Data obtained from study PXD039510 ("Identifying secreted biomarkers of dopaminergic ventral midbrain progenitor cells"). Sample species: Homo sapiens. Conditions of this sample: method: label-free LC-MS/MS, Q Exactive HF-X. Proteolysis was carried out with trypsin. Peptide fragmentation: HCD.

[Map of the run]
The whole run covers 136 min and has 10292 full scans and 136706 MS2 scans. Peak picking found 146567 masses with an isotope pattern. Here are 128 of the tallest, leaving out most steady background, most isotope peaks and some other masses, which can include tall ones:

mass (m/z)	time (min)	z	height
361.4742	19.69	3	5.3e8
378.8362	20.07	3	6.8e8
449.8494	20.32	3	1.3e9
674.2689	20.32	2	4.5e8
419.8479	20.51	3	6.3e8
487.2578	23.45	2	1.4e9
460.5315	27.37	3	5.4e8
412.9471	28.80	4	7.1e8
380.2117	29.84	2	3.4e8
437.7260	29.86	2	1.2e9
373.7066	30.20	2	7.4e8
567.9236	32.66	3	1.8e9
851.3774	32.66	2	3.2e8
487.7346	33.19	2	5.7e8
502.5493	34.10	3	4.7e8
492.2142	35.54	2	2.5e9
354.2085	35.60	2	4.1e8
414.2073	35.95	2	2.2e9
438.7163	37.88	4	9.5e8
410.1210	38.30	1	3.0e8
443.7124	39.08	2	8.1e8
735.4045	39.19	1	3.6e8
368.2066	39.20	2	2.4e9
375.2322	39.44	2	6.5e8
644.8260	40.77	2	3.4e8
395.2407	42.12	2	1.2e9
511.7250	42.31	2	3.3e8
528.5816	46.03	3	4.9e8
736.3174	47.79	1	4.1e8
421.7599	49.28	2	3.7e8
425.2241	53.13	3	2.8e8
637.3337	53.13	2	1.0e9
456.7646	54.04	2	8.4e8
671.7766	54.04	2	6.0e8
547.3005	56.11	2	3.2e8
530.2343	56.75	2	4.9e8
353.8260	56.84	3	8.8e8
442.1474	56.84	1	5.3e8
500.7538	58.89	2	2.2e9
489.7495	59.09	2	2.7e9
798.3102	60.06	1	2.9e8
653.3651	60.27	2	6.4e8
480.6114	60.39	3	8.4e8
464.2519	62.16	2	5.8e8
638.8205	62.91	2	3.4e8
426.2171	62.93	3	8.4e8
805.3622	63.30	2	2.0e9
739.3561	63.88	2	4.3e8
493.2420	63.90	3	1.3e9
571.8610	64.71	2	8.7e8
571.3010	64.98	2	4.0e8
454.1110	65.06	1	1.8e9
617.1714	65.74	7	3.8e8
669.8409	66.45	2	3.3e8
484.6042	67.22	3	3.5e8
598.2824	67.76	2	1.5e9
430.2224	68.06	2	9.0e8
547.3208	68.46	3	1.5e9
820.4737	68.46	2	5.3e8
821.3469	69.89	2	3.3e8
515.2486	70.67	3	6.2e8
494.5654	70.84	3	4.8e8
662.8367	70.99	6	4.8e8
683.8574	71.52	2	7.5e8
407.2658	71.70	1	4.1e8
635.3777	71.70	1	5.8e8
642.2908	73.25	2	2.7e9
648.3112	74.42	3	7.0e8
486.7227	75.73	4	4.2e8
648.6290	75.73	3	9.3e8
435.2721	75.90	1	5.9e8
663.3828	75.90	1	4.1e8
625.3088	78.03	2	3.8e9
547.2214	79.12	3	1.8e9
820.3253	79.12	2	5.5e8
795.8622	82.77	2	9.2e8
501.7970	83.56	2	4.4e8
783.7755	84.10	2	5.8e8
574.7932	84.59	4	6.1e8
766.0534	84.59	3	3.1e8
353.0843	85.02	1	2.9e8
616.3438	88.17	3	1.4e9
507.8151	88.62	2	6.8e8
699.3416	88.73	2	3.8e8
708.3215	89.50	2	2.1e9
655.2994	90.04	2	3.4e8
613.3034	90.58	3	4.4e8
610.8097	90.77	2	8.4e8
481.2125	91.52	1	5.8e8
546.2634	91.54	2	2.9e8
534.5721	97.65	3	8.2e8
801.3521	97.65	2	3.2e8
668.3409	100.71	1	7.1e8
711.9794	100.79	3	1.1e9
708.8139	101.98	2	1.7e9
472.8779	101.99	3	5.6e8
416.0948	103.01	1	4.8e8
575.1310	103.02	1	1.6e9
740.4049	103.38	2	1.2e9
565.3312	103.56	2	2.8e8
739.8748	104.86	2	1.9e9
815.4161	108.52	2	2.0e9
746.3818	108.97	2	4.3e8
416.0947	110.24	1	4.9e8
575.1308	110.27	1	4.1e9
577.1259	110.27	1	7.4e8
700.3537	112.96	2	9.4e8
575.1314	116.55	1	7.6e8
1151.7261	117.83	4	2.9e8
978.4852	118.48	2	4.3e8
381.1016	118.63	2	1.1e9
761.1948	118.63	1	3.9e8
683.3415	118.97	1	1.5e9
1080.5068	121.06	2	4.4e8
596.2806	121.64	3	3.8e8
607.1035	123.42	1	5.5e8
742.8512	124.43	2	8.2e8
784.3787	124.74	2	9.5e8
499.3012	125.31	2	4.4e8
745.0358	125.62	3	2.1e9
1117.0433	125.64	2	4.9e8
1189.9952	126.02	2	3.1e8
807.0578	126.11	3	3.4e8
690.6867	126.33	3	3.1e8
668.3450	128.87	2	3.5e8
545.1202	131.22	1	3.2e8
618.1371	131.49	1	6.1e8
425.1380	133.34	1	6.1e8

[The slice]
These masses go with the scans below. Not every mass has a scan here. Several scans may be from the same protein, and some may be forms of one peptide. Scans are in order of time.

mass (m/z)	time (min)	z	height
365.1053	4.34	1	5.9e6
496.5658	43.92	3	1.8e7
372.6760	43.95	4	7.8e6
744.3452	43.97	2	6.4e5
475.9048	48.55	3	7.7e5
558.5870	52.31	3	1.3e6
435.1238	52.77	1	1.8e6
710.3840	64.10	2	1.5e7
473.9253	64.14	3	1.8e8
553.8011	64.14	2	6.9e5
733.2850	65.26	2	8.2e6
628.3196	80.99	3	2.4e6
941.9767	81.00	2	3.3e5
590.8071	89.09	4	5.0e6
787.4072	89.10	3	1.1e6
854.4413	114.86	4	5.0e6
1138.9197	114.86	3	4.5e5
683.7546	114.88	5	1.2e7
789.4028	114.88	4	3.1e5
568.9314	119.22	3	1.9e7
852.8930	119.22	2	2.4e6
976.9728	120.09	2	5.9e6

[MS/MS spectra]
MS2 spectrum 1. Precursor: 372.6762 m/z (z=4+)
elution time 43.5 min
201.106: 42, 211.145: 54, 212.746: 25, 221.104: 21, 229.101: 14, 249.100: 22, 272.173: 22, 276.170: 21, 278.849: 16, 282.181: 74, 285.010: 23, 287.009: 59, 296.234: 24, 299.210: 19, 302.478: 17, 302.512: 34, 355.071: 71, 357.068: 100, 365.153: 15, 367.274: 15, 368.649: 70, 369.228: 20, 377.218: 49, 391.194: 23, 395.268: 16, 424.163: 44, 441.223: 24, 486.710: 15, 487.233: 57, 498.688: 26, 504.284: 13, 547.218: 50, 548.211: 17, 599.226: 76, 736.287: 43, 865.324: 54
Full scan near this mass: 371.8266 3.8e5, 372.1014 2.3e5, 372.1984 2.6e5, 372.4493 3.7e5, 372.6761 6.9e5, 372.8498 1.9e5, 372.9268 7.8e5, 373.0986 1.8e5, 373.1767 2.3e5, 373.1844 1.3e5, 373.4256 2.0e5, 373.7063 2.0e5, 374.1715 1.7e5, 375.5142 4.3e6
Assignments: 276.170 [y2+ +TR]; 377.218 [y3+ +T]; 599.226 [y4+ +C(+119.00)]; 736.287 [y5+ +H]; 368.649 [y5++]; 865.324 [y6+ +E]; 498.688 [y7++ +M]; 547.218 [y8++ +P]; 365.153 [y8+++]; 282.181 [b3+ +APL]; 395.268 [b4+ +I]; 424.163 [y6-H2O++]; 367.274 [a4+]; 201.106 [internal PM-CO]; 211.145 [internal PL]; 229.101 [internal PM]
Best candidate: APLIPMEHC(+119.00)TTR (confidence 0.90)

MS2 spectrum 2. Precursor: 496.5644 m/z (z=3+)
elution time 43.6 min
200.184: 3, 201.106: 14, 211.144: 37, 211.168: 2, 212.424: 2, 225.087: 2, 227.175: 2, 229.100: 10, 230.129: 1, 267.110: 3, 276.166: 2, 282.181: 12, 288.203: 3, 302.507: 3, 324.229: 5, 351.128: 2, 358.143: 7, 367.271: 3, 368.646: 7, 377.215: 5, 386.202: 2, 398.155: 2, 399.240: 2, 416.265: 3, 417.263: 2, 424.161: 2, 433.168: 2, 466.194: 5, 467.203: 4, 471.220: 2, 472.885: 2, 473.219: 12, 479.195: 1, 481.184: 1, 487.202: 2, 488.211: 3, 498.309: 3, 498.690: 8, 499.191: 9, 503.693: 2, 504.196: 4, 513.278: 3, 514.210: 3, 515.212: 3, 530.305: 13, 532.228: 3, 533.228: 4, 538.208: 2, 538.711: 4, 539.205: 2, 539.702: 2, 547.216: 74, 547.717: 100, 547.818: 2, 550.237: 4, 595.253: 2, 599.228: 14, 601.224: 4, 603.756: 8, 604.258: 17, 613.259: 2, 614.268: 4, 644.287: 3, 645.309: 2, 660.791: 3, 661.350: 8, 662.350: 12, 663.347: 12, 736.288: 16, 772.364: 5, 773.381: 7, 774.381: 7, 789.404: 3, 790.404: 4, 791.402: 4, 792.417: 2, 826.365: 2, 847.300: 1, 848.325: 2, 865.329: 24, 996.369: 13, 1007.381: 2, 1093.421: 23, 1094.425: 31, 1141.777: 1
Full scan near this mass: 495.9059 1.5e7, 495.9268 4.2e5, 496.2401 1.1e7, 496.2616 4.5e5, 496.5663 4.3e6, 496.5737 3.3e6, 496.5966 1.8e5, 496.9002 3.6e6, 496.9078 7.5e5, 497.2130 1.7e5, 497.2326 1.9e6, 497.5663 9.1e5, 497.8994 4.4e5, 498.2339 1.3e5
The same neutral mass as scan 1, at another charge and at about the same time. The peaks in common include that scan's y2+, y3+, y4+, y5+, y5++, y6+, y7++ and y8++.
Assignments: 276.166 [y2+ +TR]; 377.215 [y3+ +T]; 599.228 [y4+ +C(+119.00)]; 736.288 [y5+ +H]; 368.646 [y5++]; 865.329 [y6+ +E]; 433.168 [y6++]; 996.369 [y7+ +M]; 498.690 [y7++]; 1093.421 [y8+ +P]; 547.216 [y8++]; 603.756 [y9++ +I]; 472.885 [y11+++ +PL]; 282.181 [b3+ +APL]; 424.161 [y6-H2O++]; 538.208 [y8-H2O++]; 324.229 [internal PLI]; 358.143 [internal PME]; 499.191 [y7++ 13C]; 547.717 [y8++ 13C]; 1094.425 [y8+ 13C]
Best candidate: APLIPMEHC(+119.00)TTR (confidence 0.90)

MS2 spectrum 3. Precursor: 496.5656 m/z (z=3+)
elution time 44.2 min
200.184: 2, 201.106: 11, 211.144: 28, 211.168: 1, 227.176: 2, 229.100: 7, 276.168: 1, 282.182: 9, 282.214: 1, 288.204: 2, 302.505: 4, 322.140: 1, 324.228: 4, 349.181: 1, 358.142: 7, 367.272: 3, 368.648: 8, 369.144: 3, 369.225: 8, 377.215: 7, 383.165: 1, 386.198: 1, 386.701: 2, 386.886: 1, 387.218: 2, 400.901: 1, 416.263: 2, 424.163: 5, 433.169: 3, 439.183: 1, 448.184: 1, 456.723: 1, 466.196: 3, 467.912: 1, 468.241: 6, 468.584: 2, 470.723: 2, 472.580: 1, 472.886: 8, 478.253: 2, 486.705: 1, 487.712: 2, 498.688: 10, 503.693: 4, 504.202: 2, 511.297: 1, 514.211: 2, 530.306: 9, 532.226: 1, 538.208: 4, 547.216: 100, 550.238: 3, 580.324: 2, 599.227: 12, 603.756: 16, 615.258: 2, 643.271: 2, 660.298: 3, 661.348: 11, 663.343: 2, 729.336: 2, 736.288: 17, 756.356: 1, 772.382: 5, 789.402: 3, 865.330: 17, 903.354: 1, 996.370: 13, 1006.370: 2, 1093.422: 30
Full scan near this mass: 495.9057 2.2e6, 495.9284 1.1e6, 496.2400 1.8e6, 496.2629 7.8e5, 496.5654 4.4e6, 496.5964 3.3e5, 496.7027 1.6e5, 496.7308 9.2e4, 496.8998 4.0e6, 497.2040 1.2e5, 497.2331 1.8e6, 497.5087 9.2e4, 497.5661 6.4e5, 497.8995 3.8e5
Same neutral mass as scan 1, in a different charge state. Recurring here: that scan's y2+, y3+, y4+, y5+, y5++, y6+, y7++ and y8++.
Assignments: 276.168 [y2+ +TR]; 377.215 [y3+ +T]; 599.227 [y4+ +C(+119.00)]; 736.288 [y5+ +H]; 368.648 [y5++]; 865.330 [y6+ +E]; 433.169 [y6++]; 996.370 [y7+ +M]; 498.688 [y7++]; 1093.422 [y8+ +P]; 547.216 [y8++]; 603.756 [y9++ +I]; 660.298 [y10++ +L]; 472.886 [y11+++ +P]; 282.182 [b3+ +APL]; 424.163 [y6-H2O++]; 538.208 [y8-H2O++]; 201.106 [internal PM-CO]; 211.144 [internal PL]; 227.176 [internal LI]; 229.100 [internal PM]; 324.228 [internal PLI]; 358.142 [internal PME]
Best candidate: APLIPMEHC(+119.00)TTR (confidence 0.90)

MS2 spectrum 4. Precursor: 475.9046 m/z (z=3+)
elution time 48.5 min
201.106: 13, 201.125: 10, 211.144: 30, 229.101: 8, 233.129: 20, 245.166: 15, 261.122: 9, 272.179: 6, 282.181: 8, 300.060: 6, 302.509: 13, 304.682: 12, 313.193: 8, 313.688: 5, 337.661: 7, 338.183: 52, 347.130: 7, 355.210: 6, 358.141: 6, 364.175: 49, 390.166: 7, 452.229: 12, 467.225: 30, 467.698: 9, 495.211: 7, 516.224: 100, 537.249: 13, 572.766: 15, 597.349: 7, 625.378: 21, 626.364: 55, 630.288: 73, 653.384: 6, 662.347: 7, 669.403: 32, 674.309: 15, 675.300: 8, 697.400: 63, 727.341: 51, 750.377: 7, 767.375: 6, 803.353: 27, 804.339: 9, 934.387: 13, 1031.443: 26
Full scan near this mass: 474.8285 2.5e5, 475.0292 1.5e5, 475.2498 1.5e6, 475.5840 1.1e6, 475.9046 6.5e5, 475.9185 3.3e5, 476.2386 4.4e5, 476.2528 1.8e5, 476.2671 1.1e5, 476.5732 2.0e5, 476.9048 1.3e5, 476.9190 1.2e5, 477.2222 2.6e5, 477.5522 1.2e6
Relative to scan 2, this peptide measures about 61.98 Da lighter. Recurring here: scan 2's b3+. Shifted by that mass, divided by the ion's charge: scan 2's y4+ to 537.249, y5+ to 674.309, y5++ to 337.661, y6+ to 803.353, y7+ to 934.387.
Assignments: 537.249 [y4+]; 674.309 [y5+ +H]; 337.661 [y5++]; 803.353 [y6+ +E]; 934.387 [y7+ +M]; 467.698 [y7++]; 1031.443 [y8+ +P]; 516.224 [y8++]; 572.766 [y9++ +I]; 452.229 [y11+++ +PL]; 282.181 [b3+ +APL]; 358.141 [internal PME]
Best candidate: APLIPMEHC(+57.02)TTR (confidence 0.99)

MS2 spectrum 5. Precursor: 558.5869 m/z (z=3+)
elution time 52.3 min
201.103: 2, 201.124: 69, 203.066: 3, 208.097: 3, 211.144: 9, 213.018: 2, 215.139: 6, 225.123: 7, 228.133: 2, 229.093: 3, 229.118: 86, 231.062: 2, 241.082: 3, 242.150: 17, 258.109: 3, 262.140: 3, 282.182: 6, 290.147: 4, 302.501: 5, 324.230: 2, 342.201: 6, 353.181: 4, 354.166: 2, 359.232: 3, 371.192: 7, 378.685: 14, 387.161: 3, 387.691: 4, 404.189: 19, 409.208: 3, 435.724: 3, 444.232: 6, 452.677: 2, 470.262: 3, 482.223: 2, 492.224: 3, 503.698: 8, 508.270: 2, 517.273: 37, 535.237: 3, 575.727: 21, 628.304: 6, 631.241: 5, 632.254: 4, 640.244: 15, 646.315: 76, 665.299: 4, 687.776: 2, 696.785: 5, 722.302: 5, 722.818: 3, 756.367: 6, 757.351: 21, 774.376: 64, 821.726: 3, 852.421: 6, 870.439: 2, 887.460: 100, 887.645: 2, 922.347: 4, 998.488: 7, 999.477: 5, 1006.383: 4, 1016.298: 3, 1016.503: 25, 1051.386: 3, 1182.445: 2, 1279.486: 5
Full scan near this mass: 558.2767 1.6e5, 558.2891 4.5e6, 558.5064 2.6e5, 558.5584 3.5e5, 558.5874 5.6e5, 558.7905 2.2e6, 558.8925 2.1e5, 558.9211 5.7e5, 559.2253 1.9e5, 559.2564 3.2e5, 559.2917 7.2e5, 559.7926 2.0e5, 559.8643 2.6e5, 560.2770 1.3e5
Assignments: 922.347 [y5+]; 1051.386 [y6+ +E]; 1182.445 [y7+ +M]; 1279.486 [y8+ +P]; 640.244 [y8++]; 696.785 [y9++ +I]; 282.182 [b3+ +APL]; 452.677 [y5-H2O++]; 631.241 [y8-H2O++]; 687.776 [y9-H2O++]
Best candidate: APLIPMEHC(+305.07)TTR (confidence 0.35); something unlisted (confidence 0.65)

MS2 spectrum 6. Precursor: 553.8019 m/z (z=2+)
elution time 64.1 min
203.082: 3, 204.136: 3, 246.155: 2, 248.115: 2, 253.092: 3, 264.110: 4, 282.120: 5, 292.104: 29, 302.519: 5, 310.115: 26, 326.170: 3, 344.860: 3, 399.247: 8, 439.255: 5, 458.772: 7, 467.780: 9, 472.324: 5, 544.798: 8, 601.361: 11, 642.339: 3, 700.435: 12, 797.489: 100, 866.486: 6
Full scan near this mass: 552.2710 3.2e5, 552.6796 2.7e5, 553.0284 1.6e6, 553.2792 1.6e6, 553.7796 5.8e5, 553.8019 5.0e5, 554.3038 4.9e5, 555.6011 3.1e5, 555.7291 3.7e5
Assignments: 246.155 [y2+ +AR]; 472.324 [y4+ +LL]; 601.361 [y5+ +E]; 700.435 [y6+ +V]; 797.489 [y7+ +P]; 399.247 [y7++]; 467.780 [y8++ +H]; 310.115 [b3+ +GDH]; 458.772 [y8-H2O++]; 292.104 [b3-H2O+]; 282.120 [a3+]; 544.798 [parent-H2O++]; 253.092 [internal DH]; 326.170 [internal PVE]; 439.255 [internal PVEL]
Best candidate: GDHPVELLAR (confidence 0.99)

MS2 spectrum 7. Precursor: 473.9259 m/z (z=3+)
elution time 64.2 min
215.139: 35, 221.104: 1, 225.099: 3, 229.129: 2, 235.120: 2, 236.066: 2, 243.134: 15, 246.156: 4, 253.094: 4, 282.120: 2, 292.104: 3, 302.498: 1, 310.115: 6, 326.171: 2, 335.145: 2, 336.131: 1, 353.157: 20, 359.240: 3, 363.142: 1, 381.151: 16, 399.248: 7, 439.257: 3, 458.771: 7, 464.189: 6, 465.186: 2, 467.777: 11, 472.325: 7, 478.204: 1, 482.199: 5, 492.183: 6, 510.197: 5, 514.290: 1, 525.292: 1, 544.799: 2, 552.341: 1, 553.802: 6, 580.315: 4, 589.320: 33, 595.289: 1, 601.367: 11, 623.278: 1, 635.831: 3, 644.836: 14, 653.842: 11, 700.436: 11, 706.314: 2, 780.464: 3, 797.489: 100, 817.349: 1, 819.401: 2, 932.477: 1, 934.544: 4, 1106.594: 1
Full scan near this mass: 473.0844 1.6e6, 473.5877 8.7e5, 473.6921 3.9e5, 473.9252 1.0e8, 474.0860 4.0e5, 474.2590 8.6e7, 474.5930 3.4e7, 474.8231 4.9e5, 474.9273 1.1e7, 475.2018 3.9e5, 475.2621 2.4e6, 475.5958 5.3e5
Against scan 6, the neutral mass is about 313.17 Da heavier. The two peak together, so the shorter may have broken off the longer in the ion source. Recurring here: scan 6's y2+, y4+, y5+, y6+, y7+, y7++ and y8++. Moved by the same mass: that scan's b3+ to 623.278 (b6+ here).
Assignments: 246.156 [y2+ +AR]; 359.240 [y3+ +L]; 472.325 [y4+ +L]; 601.367 [y5+ +E]; 700.436 [y6+ +V]; 797.489 [y7+ +P]; 399.248 [y7++]; 934.544 [y8+ +H]; 467.777 [y8++]; 525.292 [y9++ +D]; 1106.594 [y10+ +G]; 553.802 [y10++]; 589.320 [y11++ +A]; 653.842 [y12++ +E]; 243.134 [b2+ +LE]; 623.278 [b6+]; 819.401 [b8+ +PV]; 229.129 [y2-NH3+]; 780.464 [y7-NH3+]; 458.771 [y8-H2O++]; 544.799 [y10-H2O++]; 580.315 [y11-H2O++]; 644.836 [y12-H2O++]; 215.139 [a2+]; 225.099 [internal DH-CO]; 235.120 [internal HP]; 253.094 [internal DH]; 310.115 [internal GDH]; 326.171 [internal PVE]; 381.151 [internal AGDH]; 439.257 [internal PVEL]; 552.341 [internal PVELL]
Best candidate: LEAGDHPVELLAR (confidence 0.99)

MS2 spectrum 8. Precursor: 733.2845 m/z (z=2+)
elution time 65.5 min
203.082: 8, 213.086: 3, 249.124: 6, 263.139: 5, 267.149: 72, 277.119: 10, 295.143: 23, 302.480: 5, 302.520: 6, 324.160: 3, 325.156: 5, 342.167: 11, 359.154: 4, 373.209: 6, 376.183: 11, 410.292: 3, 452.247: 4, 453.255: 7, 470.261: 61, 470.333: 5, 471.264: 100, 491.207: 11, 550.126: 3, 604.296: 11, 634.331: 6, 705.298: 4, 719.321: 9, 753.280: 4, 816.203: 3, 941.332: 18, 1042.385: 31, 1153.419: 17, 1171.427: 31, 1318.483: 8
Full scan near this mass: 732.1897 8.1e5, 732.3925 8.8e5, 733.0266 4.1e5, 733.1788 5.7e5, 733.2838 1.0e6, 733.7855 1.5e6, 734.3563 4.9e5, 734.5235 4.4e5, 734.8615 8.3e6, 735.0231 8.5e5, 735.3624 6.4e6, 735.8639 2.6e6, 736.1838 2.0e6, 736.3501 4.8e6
Assignments: 376.183 [y3+ +NDK]; 491.207 [y4+ +D]; 604.296 [y5+ +L]; 719.321 [y6+ +D]; 941.332 [y7+ +C(+119.00)]; 1042.385 [y8+ +T]; 1171.427 [y9+ +E]; 1318.483 [y10+ +F]; 295.143 [b2+ +FF]; 359.154 [y3-NH3+]; 1153.419 [y9-H2O+]; 267.149 [a2+]; 249.124 [internal FE-CO]; 277.119 [internal FE]
Best candidate: FFETC(+119.00)DLDNDK (confidence 0.90)

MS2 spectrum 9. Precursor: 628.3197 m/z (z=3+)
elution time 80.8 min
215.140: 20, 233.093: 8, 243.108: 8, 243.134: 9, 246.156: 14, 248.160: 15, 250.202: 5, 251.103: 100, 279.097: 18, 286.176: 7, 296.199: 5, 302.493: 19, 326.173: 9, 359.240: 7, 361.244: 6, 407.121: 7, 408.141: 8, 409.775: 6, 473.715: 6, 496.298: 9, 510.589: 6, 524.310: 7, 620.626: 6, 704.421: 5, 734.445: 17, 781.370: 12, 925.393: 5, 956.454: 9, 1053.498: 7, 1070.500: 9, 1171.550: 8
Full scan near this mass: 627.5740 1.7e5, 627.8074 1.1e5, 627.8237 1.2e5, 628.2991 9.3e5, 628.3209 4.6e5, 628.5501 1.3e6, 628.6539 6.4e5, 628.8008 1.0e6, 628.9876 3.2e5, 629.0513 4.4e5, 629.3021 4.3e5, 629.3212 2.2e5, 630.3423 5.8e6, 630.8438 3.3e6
Assignments: 248.160 [y2+ +TK]; 361.244 [y3+ +I]; 524.310 [y4+ +Y]; 734.445 [y6+ +PL]; 956.454 [y7+ +C(+119.00)]; 1070.500 [y8+ +N]; 1171.550 [y9+ +T]; 286.176 [b3+ +AIT]
Best candidate: AITIANQTNC(+119.00)PLYITK (confidence 0.90)

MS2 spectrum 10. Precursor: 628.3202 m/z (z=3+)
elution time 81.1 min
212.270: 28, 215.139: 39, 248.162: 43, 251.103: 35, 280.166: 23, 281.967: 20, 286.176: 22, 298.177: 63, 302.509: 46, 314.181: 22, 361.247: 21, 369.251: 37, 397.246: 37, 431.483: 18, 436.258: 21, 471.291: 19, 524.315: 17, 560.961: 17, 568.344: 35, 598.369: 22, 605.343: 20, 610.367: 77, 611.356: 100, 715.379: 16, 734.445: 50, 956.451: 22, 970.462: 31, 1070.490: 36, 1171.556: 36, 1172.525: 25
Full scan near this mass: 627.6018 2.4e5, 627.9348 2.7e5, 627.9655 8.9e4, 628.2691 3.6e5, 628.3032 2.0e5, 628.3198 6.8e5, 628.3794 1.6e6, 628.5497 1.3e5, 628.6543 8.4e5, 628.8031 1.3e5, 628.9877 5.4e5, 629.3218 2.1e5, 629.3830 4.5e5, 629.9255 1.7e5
Same precursor as scan 9 and at about the same time. Shared peaks include that scan's b3+, y2+, y3+, y4+, y6+, y7+, y8+ and y9+.
Assignments: 248.162 [y2+ +TK]; 361.247 [y3+ +I]; 524.315 [y4+ +Y]; 734.445 [y6+ +PL]; 956.451 [y7+ +C(+119.00)]; 1070.490 [y8+ +N]; 1171.556 [y9+ +T]; 286.176 [b3+ +AIT]
Best candidate: AITIANQTNC(+119.00)PLYITK (confidence 0.90)

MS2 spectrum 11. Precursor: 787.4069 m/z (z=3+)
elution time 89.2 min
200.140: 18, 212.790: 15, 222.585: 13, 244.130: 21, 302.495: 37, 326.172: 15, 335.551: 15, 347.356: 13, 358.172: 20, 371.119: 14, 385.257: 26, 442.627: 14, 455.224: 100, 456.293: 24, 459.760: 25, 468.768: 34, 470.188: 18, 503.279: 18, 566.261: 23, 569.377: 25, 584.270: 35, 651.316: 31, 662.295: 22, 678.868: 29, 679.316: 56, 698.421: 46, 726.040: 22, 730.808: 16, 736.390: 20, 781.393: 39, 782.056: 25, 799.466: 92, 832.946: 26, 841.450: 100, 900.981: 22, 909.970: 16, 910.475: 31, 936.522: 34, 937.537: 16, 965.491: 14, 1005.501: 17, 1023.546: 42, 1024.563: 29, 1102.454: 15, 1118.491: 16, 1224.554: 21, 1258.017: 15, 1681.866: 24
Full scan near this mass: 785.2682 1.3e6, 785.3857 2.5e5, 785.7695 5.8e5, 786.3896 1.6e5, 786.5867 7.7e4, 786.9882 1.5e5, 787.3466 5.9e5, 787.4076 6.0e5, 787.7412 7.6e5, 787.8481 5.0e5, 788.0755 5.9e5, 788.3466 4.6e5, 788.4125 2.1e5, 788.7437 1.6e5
Assignments: 385.257 [y3+ +PLR]; 456.293 [y4+ +A]; 569.377 [y5+ +L]; 698.421 [y6+ +E]; 799.466 [y7+ +T]; 936.522 [y8+ +H]; 468.768 [y8++]; 1023.546 [y9+ +S]; 678.868 [y12++ +GYL]; 736.390 [y13++ +D]; 1681.866 [y15+ +PI]; 841.450 [y15++]; 909.970 [y16++ +H]; 679.316 [b6+]; 1224.554 [b11+]; 459.760 [y8-H2O++]; 503.279 [y9-H2O++]; 832.946 [y15-NH3++]; 900.981 [y16-H2O++]; 965.491 [y17-NH3++]; 662.295 [b6-NH3+]; 781.393 [parent-H2O+++]; 326.172 [internal PID]; 910.475 [y16++ 13C]
Best candidate: GQLDQHPIDGYLSHTELAPLR (confidence 0.99)

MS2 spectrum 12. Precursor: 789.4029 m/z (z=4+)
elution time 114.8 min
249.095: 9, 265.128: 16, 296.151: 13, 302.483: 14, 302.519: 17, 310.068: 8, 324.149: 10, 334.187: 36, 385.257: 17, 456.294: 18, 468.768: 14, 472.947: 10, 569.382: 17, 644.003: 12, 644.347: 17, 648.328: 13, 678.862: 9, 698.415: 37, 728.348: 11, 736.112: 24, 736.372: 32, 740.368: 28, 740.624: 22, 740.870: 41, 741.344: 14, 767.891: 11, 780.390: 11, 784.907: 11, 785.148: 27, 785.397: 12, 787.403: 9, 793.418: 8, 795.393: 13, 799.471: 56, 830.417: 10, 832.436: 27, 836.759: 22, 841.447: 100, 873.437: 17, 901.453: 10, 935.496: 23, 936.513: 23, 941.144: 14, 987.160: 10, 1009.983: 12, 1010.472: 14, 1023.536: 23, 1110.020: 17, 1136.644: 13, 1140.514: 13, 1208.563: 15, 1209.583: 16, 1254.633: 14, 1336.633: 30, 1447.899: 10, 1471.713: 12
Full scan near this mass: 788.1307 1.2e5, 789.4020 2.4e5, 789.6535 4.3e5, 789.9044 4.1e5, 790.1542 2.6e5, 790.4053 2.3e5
Against scan 11, this peptide measures about 794.38 Da heavier. The peaks in common include that scan's y5+, y6+, y7+, y8+, y8++, y12++, y13++ and y15++.
Assignments: 385.257 [y3+ +PLR]; 456.294 [y4+ +A]; 569.382 [y5+ +L]; 698.415 [y6+ +E]; 799.471 [y7+ +T]; 936.513 [y8+ +H]; 468.768 [y8++]; 1136.644 [y10+ +LS]; 678.862 [y12++ +GY]; 736.372 [y13++ +D]; 841.447 [y15++ +PI]; 787.403 [y21+++]; 941.144 [y24+++ +WQF]; 334.187 [b3+ +PVH]; 648.328 [b5+ +WQ]; 795.393 [b6+ +F]; 1208.563 [b10+]; 1336.633 [b11+ +Q]; 1009.983 [b17++]; 1110.020 [b19++ +LS]; 740.368 [b19+++]; 832.436 [y15-H2O++]; 901.453 [y16-NH3++]; 728.348 [b12-H2O++]; 784.907 [parent-H2O++++]; 785.148 [parent-NH3++++]; 785.397 [parent-NH3++++ 13C]
Best candidate: PVHWQFGQLDQHPIDGYLSHTELAPLR (confidence 0.99)

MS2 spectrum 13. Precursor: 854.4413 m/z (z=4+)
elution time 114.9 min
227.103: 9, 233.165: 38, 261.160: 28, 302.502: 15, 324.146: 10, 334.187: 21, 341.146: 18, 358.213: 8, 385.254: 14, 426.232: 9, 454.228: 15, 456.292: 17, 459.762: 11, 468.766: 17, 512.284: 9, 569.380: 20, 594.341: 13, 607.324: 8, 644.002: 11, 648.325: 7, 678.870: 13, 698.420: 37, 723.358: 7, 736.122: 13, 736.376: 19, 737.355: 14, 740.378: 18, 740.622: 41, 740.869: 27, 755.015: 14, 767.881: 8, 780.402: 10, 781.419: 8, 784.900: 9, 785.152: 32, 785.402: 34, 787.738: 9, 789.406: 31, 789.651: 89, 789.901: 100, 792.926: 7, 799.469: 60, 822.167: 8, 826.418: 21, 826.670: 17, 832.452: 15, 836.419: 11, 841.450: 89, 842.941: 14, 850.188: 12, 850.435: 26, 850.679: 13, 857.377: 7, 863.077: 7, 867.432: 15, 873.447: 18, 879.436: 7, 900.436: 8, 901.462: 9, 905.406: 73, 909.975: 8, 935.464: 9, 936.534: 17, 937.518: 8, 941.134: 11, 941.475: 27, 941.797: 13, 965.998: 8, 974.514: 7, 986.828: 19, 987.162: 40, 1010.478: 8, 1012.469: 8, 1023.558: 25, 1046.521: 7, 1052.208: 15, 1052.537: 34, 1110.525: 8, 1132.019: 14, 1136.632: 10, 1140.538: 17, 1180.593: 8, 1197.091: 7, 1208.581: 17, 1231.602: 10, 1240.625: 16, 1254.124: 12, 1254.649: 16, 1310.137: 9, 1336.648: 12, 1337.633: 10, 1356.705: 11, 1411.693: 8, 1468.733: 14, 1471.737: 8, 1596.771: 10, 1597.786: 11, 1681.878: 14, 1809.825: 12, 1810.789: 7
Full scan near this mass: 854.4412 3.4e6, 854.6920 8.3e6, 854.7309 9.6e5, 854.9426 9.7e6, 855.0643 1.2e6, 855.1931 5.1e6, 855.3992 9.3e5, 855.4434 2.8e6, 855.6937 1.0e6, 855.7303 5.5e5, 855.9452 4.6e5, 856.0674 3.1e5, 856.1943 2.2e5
Against scan 12, the neutral mass is about 260.15 Da heavier. The two peak together, so the shorter may have broken off the longer in the ion source. Recurring here: scan 12's y7+, y8+, y8++, y10+, y12++, y13++, y15++ and y24+++. Moved by the same mass: that scan's b3+ to 594.341 (b5+ here), b10+ to 1468.733 (b12+ here), b11+ to 1596.771 (b13+ here).
Assignments: 385.254 [y3+ +PLR]; 456.292 [y4+ +A]; 569.380 [y5+ +L]; 698.420 [y6+ +E]; 799.469 [y7+ +T]; 936.534 [y8+ +H]; 468.766 [y8++]; 1023.558 [y9+ +S]; 512.284 [y9++]; 1136.632 [y10+ +L]; 1356.705 [y12+ +GY]; 678.870 [y12++]; 1471.737 [y13+ +D]; 736.376 [y13++]; 792.926 [y14++ +I]; 1681.878 [y15+ +P]; 841.450 [y15++]; 909.975 [y16++ +H]; 1180.593 [y21++]; 1254.124 [y22++ +F]; 836.419 [y22+++]; 941.134 [y24+++ +WQ]; 986.828 [y25+++ +H]; 1052.208 [y27+++ +PV]; 789.406 [y27++++]; 261.160 [b2+ +IF]; 358.213 [b3+ +P]; 594.341 [b5+ +VH]; 1240.625 [b10+]; 1468.733 [b12+ +LD]; 1596.771 [b13+ +Q]; 867.432 [b14++ +H]; 987.162 [b25+++]; 459.762 [y8-H2O++]; 832.452 [y15-H2O++]; 901.462 [y16-NH3++]; 789.901 [b13-H2O++]; 1231.602 [b21-NH3++]; 233.165 [a2+]; 850.188 [parent-NH3++++]; 324.146 [internal HW]; 334.187 [internal PVH]; 648.325 [internal PVHWQ]; 789.651 [y27++++ 13C]; 850.435 [parent-NH3++++ 13C]; 850.679 [parent-NH3++++ 13C2]; 941.475 [y24+++ 13C]; 1052.537 [y27+++ 13C]; 1597.786 [b13+ 13C]
Best candidate: IFPVHWQFGQLDQHPIDGYLSHTELAPLR (confidence 0.99)

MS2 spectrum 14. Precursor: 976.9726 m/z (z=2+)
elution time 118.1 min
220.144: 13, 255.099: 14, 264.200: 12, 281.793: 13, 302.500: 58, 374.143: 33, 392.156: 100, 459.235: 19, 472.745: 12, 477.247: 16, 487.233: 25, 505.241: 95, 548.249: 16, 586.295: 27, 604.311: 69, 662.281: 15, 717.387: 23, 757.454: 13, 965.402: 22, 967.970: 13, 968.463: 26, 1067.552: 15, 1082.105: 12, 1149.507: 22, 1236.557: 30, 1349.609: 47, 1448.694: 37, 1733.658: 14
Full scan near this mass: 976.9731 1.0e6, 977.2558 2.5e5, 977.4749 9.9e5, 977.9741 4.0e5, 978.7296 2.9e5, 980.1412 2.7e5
Assignments: 604.311 [y5+]; 717.387 [y6+ +L]; 374.143 [b3+ +MNQ]; 1236.557 [b11+]; 1349.609 [b12+ +L]; 586.295 [y5-H2O+]; 487.233 [y8-NH3++]; 967.970 [parent-H2O++]; 968.463 [parent-NH3++]
Best candidate: MNQKPYSGGLC(+57.02)LQETAR (confidence 0.60); something unlisted (confidence 0.40)

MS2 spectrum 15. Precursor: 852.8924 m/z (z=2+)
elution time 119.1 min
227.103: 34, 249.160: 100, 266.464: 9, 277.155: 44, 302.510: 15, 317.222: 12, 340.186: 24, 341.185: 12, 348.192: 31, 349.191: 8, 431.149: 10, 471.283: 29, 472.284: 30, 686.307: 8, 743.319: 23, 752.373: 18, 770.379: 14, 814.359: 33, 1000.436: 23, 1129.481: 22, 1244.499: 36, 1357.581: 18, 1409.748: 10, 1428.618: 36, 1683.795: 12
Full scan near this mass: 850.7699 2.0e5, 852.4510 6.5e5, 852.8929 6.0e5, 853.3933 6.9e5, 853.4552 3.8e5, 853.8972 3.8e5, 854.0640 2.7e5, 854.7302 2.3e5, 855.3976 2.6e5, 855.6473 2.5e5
Assignments: 317.222 [y3+ +GIK]; 686.307 [y5+ +C(+119.00)F]; 743.319 [y6+ +G]; 814.359 [y7+ +A]; 1000.436 [y8+ +W]; 1129.481 [y9+ +E]; 1244.499 [y10+ +D]; 1357.581 [y11+ +L]; 1428.618 [y12+ +A]; 277.155 [b2+ +YI]; 348.192 [b3+ +A]; 249.160 [a2+]
Best candidate: YIALDEWAGC(+119.00)FGIK (confidence 0.85); something unlisted (confidence 0.15)

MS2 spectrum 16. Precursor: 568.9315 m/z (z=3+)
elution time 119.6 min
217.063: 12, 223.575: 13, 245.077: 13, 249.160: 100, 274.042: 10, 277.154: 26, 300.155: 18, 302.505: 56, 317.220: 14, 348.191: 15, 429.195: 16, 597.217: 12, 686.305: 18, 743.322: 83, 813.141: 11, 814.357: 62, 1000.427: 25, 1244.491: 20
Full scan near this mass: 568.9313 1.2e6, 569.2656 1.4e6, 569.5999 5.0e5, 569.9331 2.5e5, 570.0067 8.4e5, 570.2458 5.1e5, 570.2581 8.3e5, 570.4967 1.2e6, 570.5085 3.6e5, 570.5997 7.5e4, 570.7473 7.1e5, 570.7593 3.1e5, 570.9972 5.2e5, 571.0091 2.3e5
The same neutral mass as scan 15, in a different charge state. Recurring here: that scan's b2+, b3+, y3+, y5+, y6+, y7+, y8+ and y10+.
Assignments: 317.220 [y3+ +GIK]; 686.305 [y5+ +C(+119.00)F]; 743.322 [y6+ +G]; 814.357 [y7+ +A]; 1000.427 [y8+ +W]; 1244.491 [y10+ +DE]; 277.154 [b2+ +YI]; 348.191 [b3+ +A]; 249.160 [a2+]; 245.077 [internal DE]; 300.155 [internal ALD]; 429.195 [internal ALDE]
Best candidate: YIALDEWAGC(+119.00)FGIK (confidence 0.85); something unlisted (confidence 0.15)

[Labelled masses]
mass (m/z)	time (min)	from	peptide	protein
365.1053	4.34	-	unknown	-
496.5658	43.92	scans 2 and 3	APLIPMEHC(+119.00)TTR	SPARC
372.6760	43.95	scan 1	APLIPMEHC(+119.00)TTR	SPARC
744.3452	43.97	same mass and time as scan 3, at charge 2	APLIPMEHC(+119.00)TTR	SPARC
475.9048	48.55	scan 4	APLIPMEHC(+57.02)TTR	SPARC
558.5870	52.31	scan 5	APLIPMEHC(+305.07)TTR (only a guess)	SPARC, if the peptide is right
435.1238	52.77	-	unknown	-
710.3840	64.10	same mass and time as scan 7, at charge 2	LEAGDHPVELLAR	SPARC
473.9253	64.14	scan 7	LEAGDHPVELLAR	SPARC
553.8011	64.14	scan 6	GDHPVELLAR	SPARC
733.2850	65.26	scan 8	FFETC(+119.00)DLDNDK	SPARC
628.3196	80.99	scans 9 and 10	AITIANQTNC(+119.00)PLYITK	DPYSL2
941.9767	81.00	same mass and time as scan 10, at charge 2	AITIANQTNC(+119.00)PLYITK	DPYSL2
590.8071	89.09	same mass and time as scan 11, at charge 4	GQLDQHPIDGYLSHTELAPLR	SPARC
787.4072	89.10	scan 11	GQLDQHPIDGYLSHTELAPLR	SPARC
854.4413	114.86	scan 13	IFPVHWQFGQLDQHPIDGYLSHTELAPLR	SPARC
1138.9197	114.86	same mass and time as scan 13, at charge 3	IFPVHWQFGQLDQHPIDGYLSHTELAPLR	SPARC
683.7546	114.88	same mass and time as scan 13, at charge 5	IFPVHWQFGQLDQHPIDGYLSHTELAPLR	SPARC
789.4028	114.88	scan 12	PVHWQFGQLDQHPIDGYLSHTELAPLR	SPARC
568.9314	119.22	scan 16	YIALDEWAGC(+119.00)FGIK	SPARC
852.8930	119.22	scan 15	YIALDEWAGC(+119.00)FGIK	SPARC
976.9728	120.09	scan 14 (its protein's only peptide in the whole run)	MNQKPYSGGLC(+57.02)LQETAR (uncertain)	FAM53C, if the peptide is right (rests on one peptide)

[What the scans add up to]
- Scans 1, 2, 3, 4, 6, 7, 8, 11, 12, 13, 15 and 16: 8 peptides of SPARC (SPARC, P09486). These scans cover residues 206-218 and 228-293 of its 303 residues. Scan 5 may belong here too.